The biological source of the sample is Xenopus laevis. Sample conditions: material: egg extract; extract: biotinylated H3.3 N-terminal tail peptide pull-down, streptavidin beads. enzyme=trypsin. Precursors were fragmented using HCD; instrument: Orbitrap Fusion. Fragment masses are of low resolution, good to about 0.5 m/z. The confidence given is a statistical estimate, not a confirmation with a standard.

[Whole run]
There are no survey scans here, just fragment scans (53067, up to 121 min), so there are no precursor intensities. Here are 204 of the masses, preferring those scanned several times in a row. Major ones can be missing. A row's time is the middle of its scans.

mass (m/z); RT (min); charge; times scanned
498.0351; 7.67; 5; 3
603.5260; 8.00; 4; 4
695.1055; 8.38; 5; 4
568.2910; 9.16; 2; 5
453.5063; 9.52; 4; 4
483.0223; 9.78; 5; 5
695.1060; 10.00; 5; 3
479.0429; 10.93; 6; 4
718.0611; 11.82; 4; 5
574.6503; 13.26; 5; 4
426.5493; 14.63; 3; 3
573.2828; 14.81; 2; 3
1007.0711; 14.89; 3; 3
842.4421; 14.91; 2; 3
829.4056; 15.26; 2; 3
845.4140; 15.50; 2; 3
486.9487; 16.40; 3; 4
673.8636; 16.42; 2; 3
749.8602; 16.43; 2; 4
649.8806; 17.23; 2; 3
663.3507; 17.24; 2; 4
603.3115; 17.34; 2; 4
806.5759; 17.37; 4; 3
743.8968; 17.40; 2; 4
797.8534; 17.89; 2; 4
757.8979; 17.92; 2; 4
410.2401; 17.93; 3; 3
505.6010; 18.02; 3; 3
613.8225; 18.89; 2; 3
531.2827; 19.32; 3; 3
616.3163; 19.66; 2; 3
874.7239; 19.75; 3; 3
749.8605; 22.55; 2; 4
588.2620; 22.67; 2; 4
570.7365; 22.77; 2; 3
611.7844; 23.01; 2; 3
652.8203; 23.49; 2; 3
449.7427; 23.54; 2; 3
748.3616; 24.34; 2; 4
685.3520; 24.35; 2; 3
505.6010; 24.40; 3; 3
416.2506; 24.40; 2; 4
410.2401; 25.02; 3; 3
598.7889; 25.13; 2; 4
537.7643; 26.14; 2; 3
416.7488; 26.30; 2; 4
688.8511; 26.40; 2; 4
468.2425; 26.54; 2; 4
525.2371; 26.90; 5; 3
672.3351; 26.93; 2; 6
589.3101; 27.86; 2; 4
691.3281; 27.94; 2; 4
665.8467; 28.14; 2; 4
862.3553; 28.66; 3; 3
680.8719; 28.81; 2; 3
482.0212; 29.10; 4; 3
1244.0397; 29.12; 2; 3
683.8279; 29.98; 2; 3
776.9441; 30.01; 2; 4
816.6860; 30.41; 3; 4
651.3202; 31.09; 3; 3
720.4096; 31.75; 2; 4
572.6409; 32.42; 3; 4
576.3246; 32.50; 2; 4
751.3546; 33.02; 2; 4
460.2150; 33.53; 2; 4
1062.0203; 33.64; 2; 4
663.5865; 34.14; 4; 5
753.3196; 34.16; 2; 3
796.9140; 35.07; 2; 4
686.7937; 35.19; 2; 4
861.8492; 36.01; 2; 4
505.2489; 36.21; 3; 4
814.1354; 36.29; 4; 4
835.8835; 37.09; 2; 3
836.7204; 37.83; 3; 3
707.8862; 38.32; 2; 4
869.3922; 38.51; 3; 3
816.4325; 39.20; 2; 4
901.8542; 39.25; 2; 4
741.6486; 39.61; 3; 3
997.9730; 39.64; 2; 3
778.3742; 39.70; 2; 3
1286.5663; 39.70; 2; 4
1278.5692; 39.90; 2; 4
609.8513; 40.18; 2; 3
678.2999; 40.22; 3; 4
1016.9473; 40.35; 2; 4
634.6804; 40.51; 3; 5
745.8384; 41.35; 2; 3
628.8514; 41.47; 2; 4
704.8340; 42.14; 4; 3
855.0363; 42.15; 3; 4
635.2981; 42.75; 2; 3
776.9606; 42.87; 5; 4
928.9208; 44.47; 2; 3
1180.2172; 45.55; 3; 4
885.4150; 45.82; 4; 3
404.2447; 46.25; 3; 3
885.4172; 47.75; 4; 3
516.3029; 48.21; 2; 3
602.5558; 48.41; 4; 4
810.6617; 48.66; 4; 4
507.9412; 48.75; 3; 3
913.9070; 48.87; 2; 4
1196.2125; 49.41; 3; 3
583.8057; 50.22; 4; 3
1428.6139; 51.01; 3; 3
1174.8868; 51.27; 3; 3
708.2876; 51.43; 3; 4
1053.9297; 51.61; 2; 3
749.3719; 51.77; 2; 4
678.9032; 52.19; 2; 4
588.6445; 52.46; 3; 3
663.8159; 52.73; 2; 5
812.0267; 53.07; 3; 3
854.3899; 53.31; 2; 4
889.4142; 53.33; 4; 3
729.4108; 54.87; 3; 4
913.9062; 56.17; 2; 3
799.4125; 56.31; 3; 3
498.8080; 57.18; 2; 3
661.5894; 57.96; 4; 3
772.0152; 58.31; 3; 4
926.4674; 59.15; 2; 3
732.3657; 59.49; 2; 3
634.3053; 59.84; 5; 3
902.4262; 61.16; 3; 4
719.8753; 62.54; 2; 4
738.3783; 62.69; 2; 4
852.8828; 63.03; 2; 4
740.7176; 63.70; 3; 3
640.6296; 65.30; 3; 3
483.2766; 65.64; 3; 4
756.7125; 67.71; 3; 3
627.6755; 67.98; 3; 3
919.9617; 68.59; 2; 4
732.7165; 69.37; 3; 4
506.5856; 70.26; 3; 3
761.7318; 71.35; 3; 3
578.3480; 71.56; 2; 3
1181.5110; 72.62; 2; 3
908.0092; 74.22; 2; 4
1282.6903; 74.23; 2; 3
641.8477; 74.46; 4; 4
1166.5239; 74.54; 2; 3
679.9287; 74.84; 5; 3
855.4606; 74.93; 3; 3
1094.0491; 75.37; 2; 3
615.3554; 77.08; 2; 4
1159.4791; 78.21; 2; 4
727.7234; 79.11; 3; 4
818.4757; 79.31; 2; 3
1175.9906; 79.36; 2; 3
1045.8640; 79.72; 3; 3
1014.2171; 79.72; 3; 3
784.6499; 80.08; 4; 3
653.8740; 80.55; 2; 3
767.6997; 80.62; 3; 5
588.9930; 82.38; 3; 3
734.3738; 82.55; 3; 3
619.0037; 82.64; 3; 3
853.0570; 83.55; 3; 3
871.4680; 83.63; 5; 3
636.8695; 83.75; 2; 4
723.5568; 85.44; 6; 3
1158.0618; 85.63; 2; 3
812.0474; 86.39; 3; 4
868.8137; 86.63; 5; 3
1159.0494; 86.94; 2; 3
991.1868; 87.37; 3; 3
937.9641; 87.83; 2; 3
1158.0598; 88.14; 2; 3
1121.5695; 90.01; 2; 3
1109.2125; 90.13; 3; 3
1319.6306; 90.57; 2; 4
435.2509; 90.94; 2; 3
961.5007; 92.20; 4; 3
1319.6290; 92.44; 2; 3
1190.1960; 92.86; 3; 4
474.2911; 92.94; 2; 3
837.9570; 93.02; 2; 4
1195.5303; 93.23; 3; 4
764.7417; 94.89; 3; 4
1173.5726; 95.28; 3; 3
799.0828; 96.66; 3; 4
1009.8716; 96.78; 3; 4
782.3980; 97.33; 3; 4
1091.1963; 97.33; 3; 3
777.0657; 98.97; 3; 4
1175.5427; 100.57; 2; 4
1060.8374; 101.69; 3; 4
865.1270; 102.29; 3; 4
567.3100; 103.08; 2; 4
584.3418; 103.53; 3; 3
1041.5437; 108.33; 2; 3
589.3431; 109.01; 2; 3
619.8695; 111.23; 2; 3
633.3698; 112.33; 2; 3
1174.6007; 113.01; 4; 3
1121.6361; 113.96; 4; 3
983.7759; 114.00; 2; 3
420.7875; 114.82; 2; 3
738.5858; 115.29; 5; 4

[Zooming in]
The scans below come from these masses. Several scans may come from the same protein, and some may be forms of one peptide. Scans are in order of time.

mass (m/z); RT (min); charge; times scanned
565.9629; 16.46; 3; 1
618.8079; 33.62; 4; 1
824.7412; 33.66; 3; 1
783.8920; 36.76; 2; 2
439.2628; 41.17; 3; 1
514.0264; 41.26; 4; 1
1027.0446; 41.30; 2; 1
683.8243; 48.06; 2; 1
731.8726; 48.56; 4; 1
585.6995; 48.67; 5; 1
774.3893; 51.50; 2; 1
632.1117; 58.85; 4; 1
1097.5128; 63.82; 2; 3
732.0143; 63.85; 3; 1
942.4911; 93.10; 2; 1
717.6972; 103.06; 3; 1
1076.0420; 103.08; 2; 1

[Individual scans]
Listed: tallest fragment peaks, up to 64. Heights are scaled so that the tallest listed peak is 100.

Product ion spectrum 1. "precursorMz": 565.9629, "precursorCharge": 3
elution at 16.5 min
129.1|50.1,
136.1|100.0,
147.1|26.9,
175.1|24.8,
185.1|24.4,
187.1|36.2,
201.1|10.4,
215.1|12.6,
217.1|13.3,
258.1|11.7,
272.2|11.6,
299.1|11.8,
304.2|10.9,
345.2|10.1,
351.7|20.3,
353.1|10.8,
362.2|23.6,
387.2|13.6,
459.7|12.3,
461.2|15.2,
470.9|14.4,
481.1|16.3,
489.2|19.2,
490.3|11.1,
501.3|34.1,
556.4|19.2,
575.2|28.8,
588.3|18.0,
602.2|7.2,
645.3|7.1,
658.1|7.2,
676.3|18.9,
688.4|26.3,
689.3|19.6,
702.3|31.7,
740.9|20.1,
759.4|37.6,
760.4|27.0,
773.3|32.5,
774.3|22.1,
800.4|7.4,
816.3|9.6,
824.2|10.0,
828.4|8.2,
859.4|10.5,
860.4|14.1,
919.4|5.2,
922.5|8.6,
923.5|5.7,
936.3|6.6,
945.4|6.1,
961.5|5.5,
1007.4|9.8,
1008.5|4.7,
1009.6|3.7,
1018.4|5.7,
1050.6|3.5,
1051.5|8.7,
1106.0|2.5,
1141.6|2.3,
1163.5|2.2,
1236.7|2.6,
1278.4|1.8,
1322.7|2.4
Assignment: KTDGSVNAYAINVSQK with an M+1 precursor
Confidence in the match: almost certain, 99%
Assigned peaks:
136.1	Imm-Y
129.1	y1-18
759.4	y7
773.3	b8
702.3	b7
575.2	y5
147.1	y1
688.4	y6
362.2	y3
351.7	b7^2
489.2	b5
676.3	y13^2
588.3	b6
461.2	y4 or a5
387.2	b8^2
459.7	b9-18^2
258.1	y2-17
1007.4	b10
922.5	y8
936.3	b9
923.5	y8 M+1
919.4	b9-17
1008.5	b10 M+1

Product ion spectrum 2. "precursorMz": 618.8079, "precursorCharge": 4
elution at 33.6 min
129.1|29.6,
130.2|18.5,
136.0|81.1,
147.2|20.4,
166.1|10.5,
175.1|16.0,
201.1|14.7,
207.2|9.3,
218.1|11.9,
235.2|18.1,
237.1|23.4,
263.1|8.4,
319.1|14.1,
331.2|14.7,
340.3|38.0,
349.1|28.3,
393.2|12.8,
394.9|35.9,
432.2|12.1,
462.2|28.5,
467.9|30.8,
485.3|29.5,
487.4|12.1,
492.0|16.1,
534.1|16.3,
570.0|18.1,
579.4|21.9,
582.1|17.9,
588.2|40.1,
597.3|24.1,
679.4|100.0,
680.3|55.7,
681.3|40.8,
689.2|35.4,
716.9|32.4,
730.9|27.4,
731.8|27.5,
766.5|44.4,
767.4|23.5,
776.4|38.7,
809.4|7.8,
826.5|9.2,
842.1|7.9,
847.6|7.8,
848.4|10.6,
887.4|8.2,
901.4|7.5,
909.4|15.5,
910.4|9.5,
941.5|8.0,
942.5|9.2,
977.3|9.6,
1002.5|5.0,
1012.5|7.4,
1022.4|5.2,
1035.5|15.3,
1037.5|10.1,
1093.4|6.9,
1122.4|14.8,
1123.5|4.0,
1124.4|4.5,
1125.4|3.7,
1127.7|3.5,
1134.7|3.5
Assignment: NWRDKEATDGMGVAYVPNHIAK
Confidence in the match: highly likely, 90%
Assigned peaks:
679.4	y6
136.0	Imm-Y
680.3	y6 M+1
766.5	b14^2
776.4	b21^3
340.3	y6^2
129.1	y1-18
730.9	b13^2
147.2	y1
582.1	y5
201.1	y2-17
331.2	y3
218.1	y2
166.1	y3^2
941.5	y8
1012.5	y9

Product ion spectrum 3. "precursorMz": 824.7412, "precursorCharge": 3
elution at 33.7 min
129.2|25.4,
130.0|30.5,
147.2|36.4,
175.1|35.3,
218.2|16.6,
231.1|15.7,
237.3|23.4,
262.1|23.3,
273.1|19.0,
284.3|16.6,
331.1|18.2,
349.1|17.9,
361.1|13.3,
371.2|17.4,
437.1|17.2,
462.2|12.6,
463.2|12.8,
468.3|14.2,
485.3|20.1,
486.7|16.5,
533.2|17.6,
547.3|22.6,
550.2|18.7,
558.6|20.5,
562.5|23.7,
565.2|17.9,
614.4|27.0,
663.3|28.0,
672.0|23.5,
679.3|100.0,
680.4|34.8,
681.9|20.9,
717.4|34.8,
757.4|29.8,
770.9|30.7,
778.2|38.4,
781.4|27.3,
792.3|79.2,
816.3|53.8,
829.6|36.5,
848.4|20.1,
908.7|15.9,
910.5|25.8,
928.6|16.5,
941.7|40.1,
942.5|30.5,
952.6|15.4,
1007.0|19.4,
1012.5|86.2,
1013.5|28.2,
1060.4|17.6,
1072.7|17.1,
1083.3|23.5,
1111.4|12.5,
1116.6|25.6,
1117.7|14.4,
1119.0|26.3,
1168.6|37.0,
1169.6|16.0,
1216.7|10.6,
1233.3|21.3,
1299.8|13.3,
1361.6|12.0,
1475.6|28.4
The same neutral mass as scan 2, in a different charge state and at about the same time. Recurring here: scan 2's y1, y2, y3, y6, y8 and y9.
Assignment: NWRDKEATDGMGVAYVPNHIAK
Confidence in the match: almost certain, 99%
Assigned peaks:
679.3	y6
1012.5	y9
941.7	y8
778.2	y7 or y15-18^2
1168.6	y11
829.6	b6
147.2	y1
680.4	y6 M+1
942.5	y8 M+1
757.4	b14-18^2
1013.5	y9 M+1
1116.6	b9
129.2	y1-18
273.1	a2
331.1	y3
218.2	y2
1169.6	y11 M+1
1117.7	b9 M+1
468.3	y4
1299.8	y12
1361.6	b12

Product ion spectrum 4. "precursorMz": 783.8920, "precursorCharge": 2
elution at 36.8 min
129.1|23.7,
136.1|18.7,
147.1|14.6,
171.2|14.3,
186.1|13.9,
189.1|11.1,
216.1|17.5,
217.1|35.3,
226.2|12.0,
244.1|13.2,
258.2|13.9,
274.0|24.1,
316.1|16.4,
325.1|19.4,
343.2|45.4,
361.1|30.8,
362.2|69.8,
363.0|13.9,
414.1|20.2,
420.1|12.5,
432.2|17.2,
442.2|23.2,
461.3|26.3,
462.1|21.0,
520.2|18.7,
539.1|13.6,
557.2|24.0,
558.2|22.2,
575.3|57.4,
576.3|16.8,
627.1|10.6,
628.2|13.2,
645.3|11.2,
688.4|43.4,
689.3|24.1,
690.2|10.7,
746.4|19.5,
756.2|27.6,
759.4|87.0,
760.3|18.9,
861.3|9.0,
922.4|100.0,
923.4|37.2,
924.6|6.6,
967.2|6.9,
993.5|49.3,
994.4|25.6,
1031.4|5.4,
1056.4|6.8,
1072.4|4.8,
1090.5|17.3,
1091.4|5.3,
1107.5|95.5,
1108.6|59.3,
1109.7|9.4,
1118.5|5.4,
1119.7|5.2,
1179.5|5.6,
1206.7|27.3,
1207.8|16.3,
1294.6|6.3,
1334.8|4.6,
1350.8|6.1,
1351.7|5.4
Assignment: TDGSVNAYAINVSQK
Confidence in the match: almost certain, 99%
Assigned peaks:
922.4	y8
1107.5	y10
759.4	y7
362.2	y3
1108.6	y10 M+1
575.3	y5
993.5	y9
343.2	b4-18
688.4	y6
923.4	y8 M+1
217.1	b2
361.1	b4
1206.7	y11
461.3	y4
994.4	y9 M+1
274.0	b3
689.3	y6 M+1
557.2	b6-17
129.1	y1-18
442.2	b5-18
760.3	y7 M+1
136.1	Imm-Y
1090.5	y10-17
432.2	a5
576.3	y5 M+1
1207.8	y11 M+1
147.1	y1
258.2	y2-17
363.0	y3 M+1
628.2	b7-17
645.3	b7
189.1	a2
861.3	b9-18
1350.8	y13
1351.7	y13 M+1
1091.4	y10-17 M+1

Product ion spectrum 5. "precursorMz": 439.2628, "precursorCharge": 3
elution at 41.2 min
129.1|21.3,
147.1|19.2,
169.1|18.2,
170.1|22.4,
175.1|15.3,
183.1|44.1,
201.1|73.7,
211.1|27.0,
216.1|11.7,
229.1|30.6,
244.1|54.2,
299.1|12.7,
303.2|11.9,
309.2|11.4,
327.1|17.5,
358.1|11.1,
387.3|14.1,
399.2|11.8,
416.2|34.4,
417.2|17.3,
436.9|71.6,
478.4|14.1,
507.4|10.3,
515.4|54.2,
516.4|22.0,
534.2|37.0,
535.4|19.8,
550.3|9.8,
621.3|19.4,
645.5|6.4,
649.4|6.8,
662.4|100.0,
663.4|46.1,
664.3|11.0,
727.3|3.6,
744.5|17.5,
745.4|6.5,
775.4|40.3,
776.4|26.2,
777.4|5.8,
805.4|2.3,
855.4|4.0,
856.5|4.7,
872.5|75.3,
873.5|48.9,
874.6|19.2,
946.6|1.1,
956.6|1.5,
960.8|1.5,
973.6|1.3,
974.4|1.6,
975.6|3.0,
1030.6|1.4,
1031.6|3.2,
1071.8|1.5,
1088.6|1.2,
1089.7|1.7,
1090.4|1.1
Assignment: VEGGTPLFVLRK
Confidence in the match: almost certain, 99%
Assigned peaks:
662.4	y5
872.5	y7
201.1	a2
436.9	y7^2
515.4	y4
873.5	y7 M+1
663.4	y5 M+1
775.4	y6
416.2	y3
229.1	b2
211.1	b2-18
776.4	y6 M+1
516.4	y4 M+1
129.1	y1-18
147.1	y1
478.4	y8-18^2
303.2	y2
399.2	y3-17
507.4	b10^2
645.5	y5-17
855.4	y7-17
1030.6	y9
973.6	y8

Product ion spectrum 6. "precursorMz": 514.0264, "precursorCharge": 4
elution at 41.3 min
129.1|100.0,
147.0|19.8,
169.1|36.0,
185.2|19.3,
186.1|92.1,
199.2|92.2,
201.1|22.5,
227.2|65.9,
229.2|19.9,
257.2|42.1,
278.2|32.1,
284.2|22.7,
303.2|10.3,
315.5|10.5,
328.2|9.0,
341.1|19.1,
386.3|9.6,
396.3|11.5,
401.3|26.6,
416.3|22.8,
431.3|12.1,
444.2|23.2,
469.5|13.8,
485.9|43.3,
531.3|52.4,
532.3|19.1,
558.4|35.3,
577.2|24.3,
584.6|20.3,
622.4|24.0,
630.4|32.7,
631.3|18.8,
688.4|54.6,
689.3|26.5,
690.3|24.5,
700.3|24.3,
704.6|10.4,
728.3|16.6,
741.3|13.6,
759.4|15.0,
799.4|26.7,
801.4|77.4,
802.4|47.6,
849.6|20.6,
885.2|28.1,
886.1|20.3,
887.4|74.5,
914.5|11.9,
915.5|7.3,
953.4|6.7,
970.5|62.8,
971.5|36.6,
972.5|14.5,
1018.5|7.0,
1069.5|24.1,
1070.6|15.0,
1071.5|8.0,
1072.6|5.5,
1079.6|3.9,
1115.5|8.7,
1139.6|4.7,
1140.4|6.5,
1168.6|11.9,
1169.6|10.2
Assignment: AGGVASGFTHVVPNEVDIKR
Confidence in the match: almost certain, 99%
Assigned peaks:
129.1	b2
186.1	b3
970.5	y8
531.3	y4
485.9	y8^2
971.5	y8 M+1
630.4	y5
885.2	y16^2
1069.5	y9
416.3	y3
849.6	y15^2
532.3	y4 M+1
759.4	y6
1070.6	y9 M+1
741.3	y6-18
1168.6	y10
303.2	y2
1169.6	y10 M+1
953.4	y8-17

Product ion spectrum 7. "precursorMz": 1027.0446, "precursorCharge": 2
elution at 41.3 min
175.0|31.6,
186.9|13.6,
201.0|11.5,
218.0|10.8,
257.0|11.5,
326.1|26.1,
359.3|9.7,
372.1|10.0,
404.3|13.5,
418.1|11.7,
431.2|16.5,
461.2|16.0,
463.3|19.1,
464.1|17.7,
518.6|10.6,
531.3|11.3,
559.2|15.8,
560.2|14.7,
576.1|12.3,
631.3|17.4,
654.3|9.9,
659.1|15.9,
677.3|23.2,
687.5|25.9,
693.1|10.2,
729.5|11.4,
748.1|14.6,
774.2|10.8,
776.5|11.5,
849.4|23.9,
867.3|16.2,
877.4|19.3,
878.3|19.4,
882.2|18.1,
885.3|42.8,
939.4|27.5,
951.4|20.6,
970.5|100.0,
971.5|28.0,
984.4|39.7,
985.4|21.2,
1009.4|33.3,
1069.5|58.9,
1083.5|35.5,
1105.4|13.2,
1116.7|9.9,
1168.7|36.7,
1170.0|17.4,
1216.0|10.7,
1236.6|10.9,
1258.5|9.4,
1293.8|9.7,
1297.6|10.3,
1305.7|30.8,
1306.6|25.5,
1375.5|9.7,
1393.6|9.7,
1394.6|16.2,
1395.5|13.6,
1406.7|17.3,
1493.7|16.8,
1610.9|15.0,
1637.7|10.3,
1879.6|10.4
Same neutral mass as scan 6, at another charge and at about the same time. The peaks in common include scan 6's y4, y8, y9, y10 and y15^2.
Assignment: AGGVASGFTHVVPNEVDIKR
Confidence in the match: almost certain, 98%
Assigned peaks:
970.5	y8
1069.5	y9
885.3	b10
984.4	b11
1168.7	y10
1083.5	b12
175.0	y1
1305.7	y11
971.5	y8 M+1
1306.6	y11 M+1
849.4	y15^2
985.4	b11 M+1
1406.7	y12
867.3	b10-18
1610.9	y14
257.0	a4
531.3	y4
1637.7	b17

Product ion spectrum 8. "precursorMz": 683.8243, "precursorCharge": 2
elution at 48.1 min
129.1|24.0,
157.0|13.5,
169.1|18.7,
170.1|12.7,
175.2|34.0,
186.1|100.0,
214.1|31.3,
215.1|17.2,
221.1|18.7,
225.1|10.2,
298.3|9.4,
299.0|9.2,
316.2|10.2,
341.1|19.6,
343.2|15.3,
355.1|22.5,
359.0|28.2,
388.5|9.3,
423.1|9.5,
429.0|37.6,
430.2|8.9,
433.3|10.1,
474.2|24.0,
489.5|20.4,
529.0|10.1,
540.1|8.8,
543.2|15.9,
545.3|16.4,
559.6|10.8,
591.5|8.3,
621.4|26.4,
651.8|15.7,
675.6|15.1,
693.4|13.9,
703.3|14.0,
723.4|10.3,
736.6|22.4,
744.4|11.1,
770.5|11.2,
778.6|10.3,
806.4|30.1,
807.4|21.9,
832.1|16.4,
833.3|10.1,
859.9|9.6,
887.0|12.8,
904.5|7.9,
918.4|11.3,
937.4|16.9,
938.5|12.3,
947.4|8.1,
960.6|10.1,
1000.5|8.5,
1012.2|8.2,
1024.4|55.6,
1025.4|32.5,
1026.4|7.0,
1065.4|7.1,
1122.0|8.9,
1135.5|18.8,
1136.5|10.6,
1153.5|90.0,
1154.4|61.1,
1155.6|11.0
Assignment: NVESMNFAGIER
Confidence in the match: almost certain, 99%
Assigned peaks:
186.1	a2
1153.5	y10
1154.4	y10 M+1
1024.4	y9
175.2	y1
1025.4	y9 M+1
214.1	b2
806.4	y7
474.2	y4
937.4	y8
545.3	y5
543.2	b5-18
343.2	b3
157.0	y1-18
938.5	y8 M+1
430.2	b4

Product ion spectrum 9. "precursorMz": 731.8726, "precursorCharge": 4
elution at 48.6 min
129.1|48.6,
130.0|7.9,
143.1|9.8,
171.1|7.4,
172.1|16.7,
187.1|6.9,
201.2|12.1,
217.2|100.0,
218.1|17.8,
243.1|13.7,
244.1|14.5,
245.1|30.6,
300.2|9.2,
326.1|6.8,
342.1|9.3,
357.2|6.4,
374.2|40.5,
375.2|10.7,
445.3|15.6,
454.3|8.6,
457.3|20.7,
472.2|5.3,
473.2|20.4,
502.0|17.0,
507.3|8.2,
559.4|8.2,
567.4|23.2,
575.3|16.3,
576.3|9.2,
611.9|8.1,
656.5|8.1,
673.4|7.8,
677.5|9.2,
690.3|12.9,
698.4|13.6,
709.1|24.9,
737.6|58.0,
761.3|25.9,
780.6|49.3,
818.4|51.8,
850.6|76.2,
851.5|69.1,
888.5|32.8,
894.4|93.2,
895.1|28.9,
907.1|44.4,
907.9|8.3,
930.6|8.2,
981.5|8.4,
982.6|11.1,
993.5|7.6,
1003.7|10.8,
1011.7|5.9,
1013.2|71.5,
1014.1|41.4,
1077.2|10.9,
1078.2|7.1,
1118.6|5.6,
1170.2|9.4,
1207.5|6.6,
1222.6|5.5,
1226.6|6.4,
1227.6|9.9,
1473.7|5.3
Assignment: MIEVLGEKPDLPEGPSDDLKADASNRK
Confidence in the match: about even, 50%
Also possible: MIEVLGEKPDLPEGPSDDIKADASNRK [about even, 50%]
Leucine and isoleucine cannot be told apart here.
Assigned peaks (best match):
217.2	a2
894.4	y25^3
850.6	y16^2
1013.2	y19^2
737.6	y14^2
818.4	y23^3
780.6	y22^3
129.1	y1-18
907.1	y17^2
374.2	b3
245.1	b2
761.3	y7
709.1	y13^2
567.4	y16^3
473.2	b4
502.0	y9^2
575.3	y5
445.3	y8^2 or a4
690.3	y6
1077.2	y20^2
375.2	b3 M+1
1170.2	y22^2
559.4	y10^2
673.4	y6-17
1207.5	b11-18
1226.6	y23^2
1473.7	y14

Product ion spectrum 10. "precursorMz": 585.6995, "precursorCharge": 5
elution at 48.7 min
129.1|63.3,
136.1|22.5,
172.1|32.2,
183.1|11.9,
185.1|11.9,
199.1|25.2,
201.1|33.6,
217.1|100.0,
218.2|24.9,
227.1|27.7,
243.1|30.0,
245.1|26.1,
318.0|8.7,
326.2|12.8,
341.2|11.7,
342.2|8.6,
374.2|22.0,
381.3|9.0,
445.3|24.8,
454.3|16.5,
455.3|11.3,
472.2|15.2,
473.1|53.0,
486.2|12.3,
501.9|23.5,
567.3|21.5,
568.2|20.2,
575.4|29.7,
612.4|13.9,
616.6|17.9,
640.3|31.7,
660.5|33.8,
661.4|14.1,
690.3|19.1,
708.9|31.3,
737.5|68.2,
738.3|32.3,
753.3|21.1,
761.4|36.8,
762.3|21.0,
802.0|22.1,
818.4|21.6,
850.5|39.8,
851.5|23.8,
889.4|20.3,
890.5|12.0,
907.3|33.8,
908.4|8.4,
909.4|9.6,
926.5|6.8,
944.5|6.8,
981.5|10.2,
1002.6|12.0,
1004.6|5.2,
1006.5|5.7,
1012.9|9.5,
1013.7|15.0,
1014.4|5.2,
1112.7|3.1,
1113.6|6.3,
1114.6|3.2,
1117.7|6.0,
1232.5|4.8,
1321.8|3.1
Assignment: MIEVLGEKPDLPEGPSDDLKADASNRK
Confidence in the match: about even, 50%
Also possible: MIEVLGEKPDLPEGPSDDIKADASNRK [about even, 50%]
Leucine and isoleucine cannot be told apart here.
Assigned peaks (best match):
217.1	a2
737.5	y14^2
129.1	y1-18
473.1	y13^3 or b4
850.5	y16^2
761.4	y7
907.3	y17^2
660.5	y12^2
708.9	y13^2
575.4	y5
227.1	b2-18
245.1	b2
445.3	a4 or y8^2
501.9	y9^2
802.0	y15^2
374.2	b3
818.4	y23^3
567.3	y16^3
762.3	y7 M+1
889.4	y8
690.3	y6
890.5	y8 M+1
1002.6	y9
1012.9	y19^2
381.3	y7^2
1117.7	y10
1112.7	b10

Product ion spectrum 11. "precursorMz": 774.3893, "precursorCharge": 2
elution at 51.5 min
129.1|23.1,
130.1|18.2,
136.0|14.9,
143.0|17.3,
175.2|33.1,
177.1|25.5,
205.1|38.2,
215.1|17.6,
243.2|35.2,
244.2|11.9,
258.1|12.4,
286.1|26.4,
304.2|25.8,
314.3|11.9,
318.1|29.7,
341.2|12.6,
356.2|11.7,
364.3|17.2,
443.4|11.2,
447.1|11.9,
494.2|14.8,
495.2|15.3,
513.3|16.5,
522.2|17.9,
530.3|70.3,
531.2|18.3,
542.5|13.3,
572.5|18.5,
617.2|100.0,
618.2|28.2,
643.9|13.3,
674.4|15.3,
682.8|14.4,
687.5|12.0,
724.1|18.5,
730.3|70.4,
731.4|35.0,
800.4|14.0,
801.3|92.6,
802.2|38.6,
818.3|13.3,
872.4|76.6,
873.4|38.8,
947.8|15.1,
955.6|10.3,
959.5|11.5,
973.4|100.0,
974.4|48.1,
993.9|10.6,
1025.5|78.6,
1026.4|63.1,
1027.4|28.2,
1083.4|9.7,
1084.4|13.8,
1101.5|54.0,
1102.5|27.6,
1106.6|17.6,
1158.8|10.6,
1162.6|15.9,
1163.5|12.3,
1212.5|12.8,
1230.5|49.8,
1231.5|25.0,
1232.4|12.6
Assignment: GFIEQTAALSPEER
Confidence in the match: almost certain, 99%
Assigned peaks:
617.2	y5
973.4	y9
801.3	y7
872.4	y8
730.3	y6
530.3	y4
1101.5	y10
1230.5	y11
974.4	y9 M+1
873.4	y8 M+1
802.2	y7 M+1
205.1	b2
731.4	y6 M+1
175.2	y1
318.1	b3
618.2	y5 M+1
1102.5	y10 M+1
286.1	y2-18
304.2	y2
177.1	a2
1231.5	y11 M+1
531.2	y4 M+1
800.4	b8-18
1084.4	y10-17
818.3	b8
447.1	b4

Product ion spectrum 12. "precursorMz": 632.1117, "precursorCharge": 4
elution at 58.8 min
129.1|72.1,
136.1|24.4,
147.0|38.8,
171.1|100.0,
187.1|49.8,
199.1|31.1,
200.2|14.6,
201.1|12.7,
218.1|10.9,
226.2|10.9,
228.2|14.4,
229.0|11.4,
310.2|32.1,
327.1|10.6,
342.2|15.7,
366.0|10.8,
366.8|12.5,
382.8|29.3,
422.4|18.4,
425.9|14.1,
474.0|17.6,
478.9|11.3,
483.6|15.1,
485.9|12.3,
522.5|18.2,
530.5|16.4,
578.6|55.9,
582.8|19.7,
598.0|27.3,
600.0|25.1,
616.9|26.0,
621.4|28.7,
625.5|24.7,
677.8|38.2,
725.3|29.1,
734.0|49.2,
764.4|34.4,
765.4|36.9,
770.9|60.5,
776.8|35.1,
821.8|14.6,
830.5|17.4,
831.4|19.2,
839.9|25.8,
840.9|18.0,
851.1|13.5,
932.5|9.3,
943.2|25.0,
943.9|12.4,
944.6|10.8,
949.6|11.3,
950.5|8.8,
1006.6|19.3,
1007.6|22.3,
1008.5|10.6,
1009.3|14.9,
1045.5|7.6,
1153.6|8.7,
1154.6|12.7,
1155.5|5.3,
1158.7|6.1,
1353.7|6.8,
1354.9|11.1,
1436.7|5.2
Assignment: VVQGKEPAHLISLFGGKPMIIYK
Confidence in the match: almost certain, 99%
Assigned peaks:
171.1	a2
129.1	y1-18
734.0	y13^2 or y20^3
147.0	y1
677.8	y12^2 or b13-18^2
776.8	y21^3
764.4	y6
310.2	y2
199.1	b2
382.8	y6^2
621.4	b12-18^2
943.2	y17^2
136.1	Imm-Y
1007.6	y18^2
1006.6	y9
474.0	b9^2
530.5	b10^2
1154.6	b11-18
949.6	y8
366.0	b4-18
327.1	b3
932.5	y8-17
950.5	y8 M+1
1153.6	y10
1353.7	y12
1155.5	b11-18 M+1

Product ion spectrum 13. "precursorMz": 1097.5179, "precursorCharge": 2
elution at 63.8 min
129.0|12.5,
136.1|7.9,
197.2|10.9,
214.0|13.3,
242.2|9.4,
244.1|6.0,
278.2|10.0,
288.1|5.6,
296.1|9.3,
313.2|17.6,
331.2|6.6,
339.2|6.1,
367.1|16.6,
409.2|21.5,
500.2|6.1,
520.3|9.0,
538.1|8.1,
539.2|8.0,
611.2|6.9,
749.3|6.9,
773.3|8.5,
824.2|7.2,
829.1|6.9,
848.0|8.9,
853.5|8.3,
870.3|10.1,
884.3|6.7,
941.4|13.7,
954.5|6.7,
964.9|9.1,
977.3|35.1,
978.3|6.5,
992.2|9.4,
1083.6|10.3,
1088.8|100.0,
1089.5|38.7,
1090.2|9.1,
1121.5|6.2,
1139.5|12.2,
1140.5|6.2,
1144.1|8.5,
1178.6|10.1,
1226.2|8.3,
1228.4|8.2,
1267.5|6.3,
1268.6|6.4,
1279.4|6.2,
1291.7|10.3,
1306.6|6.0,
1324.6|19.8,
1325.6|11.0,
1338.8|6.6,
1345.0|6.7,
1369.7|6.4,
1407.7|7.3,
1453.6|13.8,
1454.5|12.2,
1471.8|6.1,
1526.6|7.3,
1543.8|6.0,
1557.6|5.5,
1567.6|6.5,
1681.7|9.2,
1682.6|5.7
Assignment: QLAAEDLEGKTEEEIEMMK
Confidence in the match: almost certain, 99%
Assigned peaks:
1088.8	parent-18^2
1089.5	parent-17^2
977.3	y17^2
409.2	y3
1324.6	y11
313.2	b3
367.1	b4-17
1453.6	y12
941.4	y16^2
214.0	a2
129.0	y1-18
1139.5	y9
1454.5	y12 M+1
1325.6	y11 M+1
870.3	b8
278.2	y2
242.2	b2
296.1	b3-17
1681.7	y14
520.3	y4-18
853.5	b8-17
538.1	y4
1526.6	b14-17
829.1	b15^2
611.2	b6-17
1268.6	b12-17
1121.5	y9-18
1140.5	y9 M+1
1543.8	b14
1306.6	y11-18
1682.6	y14 M+1

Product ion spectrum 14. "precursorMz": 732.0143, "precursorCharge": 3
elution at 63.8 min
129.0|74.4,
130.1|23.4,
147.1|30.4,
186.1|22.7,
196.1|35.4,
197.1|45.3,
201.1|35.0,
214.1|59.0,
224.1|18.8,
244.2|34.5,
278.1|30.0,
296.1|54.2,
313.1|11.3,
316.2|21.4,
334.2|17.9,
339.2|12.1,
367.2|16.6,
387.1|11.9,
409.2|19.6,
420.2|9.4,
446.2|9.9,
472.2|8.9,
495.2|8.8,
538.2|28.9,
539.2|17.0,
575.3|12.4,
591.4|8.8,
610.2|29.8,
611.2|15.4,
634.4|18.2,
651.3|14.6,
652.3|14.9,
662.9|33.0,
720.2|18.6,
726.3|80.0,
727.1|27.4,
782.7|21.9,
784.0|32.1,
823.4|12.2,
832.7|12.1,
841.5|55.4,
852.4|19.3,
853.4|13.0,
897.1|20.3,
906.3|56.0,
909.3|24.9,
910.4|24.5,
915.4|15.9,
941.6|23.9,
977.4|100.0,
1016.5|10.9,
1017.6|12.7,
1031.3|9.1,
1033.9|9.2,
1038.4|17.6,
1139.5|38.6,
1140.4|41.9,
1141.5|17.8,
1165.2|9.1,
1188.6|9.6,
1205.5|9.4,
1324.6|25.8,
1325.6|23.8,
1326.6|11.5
The same neutral mass as scan 13, in a different charge state and at about the same time. Shared peaks include scan 13's b3, y2, y3, y4, y9, y11, y16^2 and y17^2.
Assignment: QLAAEDLEGKTEEEIEMMK
Confidence in the match: almost certain, 99%
Assigned peaks:
977.4	y17^2
726.3	parent-18^3
129.0	y1-18
214.1	a2
906.3	y15^2
841.5	y14^2
296.1	b3-17
1139.5	y9
662.9	y11^2
784.0	y13^2
147.1	y1
278.1	y2
610.2	b6-18
538.2	y4
1324.6	y11
909.3	y7
941.6	y16^2
1325.6	y11 M+1
897.1	y15-18^2
409.2	y3
852.4	b8-18
224.1	b2-18
634.4	y10^2 or b12-18^2
1038.4	y8
367.2	b4-17
651.3	y5
313.1	b3
1033.9	y18^2
495.2	b5-18

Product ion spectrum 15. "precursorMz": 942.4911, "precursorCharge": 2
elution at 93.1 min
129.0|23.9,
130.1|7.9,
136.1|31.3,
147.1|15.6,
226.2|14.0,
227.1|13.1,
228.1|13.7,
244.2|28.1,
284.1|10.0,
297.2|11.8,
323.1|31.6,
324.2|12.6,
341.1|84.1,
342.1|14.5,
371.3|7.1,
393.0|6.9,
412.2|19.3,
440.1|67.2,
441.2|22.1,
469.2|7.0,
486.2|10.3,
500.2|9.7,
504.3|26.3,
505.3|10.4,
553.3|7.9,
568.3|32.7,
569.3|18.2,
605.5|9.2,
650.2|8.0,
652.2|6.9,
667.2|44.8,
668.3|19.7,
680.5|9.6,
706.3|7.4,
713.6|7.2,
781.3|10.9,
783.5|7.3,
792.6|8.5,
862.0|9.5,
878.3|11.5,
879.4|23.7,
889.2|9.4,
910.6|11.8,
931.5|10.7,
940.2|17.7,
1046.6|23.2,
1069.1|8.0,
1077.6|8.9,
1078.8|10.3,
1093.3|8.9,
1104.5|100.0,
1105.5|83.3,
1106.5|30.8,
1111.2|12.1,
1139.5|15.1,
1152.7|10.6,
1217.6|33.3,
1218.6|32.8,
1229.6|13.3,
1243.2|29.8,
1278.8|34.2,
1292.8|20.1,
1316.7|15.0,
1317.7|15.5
Assignment: [Gln->pyro-Glu]-QTQVQVLPESGETPLFK
Confidence in the match: almost certain, 99%
Assigned peaks:
1104.5	y10
341.1	b3
1105.5	y10 M+1
440.1	b4
667.2	b6
1217.6	y11
568.3	b5
323.1	b3-18
504.3	y4
129.0	y1-18
441.2	b4 M+1
668.3	b6 M+1
412.2	a4
147.1	y1
1317.7	y12 M+1
1316.7	y12
878.3	y8
505.3	y4 M+1
486.2	y4-18
605.5	y5
650.2	b6-17

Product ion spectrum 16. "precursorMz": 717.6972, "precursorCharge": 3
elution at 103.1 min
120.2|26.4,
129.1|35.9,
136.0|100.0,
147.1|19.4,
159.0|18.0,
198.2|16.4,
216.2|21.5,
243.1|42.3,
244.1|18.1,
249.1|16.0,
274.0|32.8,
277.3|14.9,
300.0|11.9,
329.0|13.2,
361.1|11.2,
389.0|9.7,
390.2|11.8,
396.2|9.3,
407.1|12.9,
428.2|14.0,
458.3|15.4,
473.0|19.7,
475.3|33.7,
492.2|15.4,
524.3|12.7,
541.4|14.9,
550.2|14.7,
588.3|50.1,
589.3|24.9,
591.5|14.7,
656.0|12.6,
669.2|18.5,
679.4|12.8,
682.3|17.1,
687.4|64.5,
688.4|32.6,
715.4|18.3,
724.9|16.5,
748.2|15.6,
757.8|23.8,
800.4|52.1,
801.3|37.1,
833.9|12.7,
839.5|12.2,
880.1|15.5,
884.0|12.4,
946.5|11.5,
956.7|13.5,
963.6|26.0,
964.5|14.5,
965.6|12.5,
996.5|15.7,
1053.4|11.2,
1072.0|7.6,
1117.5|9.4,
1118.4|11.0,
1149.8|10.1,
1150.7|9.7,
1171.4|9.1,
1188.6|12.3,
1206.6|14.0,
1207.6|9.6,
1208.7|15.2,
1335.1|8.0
Assignment: NQYGSFFTGDAYLVLNTIK
Confidence in the match: almost certain, 99%
Assigned peaks:
136.0	Imm-Y
687.4	y6
800.4	y7
588.3	y5
243.1	b2
129.1	y1-18
475.3	y4
688.4	y6 M+1
120.2	Imm-F
963.6	y8
589.3	y5 M+1
147.1	y1
550.2	b5
964.5	y8 M+1
1206.6	y11
679.4	b6-18
1188.6	b11
361.1	y3
1207.6	y11 M+1
1117.5	b10

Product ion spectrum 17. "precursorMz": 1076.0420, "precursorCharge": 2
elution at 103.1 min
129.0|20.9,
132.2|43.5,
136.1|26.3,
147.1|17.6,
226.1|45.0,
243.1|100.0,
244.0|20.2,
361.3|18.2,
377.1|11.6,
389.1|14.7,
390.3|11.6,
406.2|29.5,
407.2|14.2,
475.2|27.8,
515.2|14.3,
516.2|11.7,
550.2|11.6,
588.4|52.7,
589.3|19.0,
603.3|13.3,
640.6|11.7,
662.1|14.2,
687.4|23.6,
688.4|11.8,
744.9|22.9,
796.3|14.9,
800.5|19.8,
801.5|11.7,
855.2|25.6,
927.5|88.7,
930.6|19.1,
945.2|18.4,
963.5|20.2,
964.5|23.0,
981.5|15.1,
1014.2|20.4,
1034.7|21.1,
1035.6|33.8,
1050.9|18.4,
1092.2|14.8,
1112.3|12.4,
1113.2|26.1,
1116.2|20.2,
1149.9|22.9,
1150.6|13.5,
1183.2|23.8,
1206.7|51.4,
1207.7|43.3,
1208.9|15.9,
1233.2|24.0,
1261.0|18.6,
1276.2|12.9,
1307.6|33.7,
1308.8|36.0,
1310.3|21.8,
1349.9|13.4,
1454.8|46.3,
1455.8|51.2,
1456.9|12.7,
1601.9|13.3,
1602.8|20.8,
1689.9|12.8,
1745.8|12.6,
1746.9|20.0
Same neutral mass as scan 16, at another charge and at about the same time. Recurring here: scan 16's y1, y3, y4, y5, y6, y7, y8 and y11.
Assignment: NQYGSFFTGDAYLVLNTIK
Confidence in the match: almost certain, 99%
Assigned peaks:
243.1	b2
927.5	b8-18
588.4	y5
1206.7	y11
1455.8	y13 M+1
1454.8	y13
226.1	b2-17
1207.7	y11 M+1
1307.6	y12
406.2	b3
475.2	y4
136.1	Imm-Y
687.4	y6
1034.7	y9
963.5	y8
800.5	y7
589.3	y5 M+1
361.3	y3
147.1	y1
389.1	b3-17
1601.9	y14
1745.8	y16
688.4	y6 M+1
801.5	y7 M+1
550.2	b5

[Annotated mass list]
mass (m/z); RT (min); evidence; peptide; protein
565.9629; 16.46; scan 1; KTDGSVNAYAINVSQK with an M+1 precursor; snrnp27
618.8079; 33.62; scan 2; NWRDKEATDGMGVAYVPNHIAK; gsn.S
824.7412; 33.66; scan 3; NWRDKEATDGMGVAYVPNHIAK; gsn.S
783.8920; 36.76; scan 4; TDGSVNAYAINVSQK; snrnp27
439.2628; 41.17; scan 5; VEGGTPLFVLRK; dlst.L
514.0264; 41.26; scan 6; AGGVASGFTHVVPNEVDIKR; gsn.S
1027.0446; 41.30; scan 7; AGGVASGFTHVVPNEVDIKR; gsn.S
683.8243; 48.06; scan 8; NVESMNFAGIER; dlst.L
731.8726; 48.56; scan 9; MIEVLGEKPDLPEGPSDDLKADASNRK (I or L uncertain); gsn.S
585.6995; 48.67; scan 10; MIEVLGEKPDLPEGPSDDLKADASNRK (I or L uncertain); gsn.S
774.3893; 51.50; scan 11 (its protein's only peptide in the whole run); GFIEQTAALSPEER; uchl1.S (rests on one peptide)
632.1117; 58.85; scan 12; VVQGKEPAHLISLFGGKPMIIYK; gsn.S
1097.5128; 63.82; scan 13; QLAAEDLEGKTEEEIEMMK; snrnp27
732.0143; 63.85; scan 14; QLAAEDLEGKTEEEIEMMK; snrnp27
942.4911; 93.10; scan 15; [Gln->pyro-Glu]-QTQVQVLPESGETPLFK; gsn.S
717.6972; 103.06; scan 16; NQYGSFFTGDAYLVLNTIK; gsn.S
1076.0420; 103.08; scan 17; NQYGSFFTGDAYLVLNTIK; gsn.S

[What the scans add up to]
- Scans 1, 4, 13 and 14: 3 peptides of U4/U6.U5 small nuclear ribonucleoprotein 27 kDa protein (snrnp27, Q6GLZ8). These scans cover residues 90-108 and 122-137 of its 158 residues.
- Scans 2, 3, 6, 7, 9, 10, 12, 15, 16 and 17: 6 peptides of Gelsolin (gsn.S, A0A8J0TN99). These scans cover residues 49-67, 134-153, 235-261, 339-355, 360-381 and 496-518 of its 751 residues.
- Scans 5 and 8: 2 peptides of Dihydrolipoyllysine-residue succinyltransferase component of 2-oxoglutarate dehydrogenase complex, mitochondrial (dlst.L, A0A8J0TJJ4). These scans cover residues 133-144 and 334-345 of its 453 residues.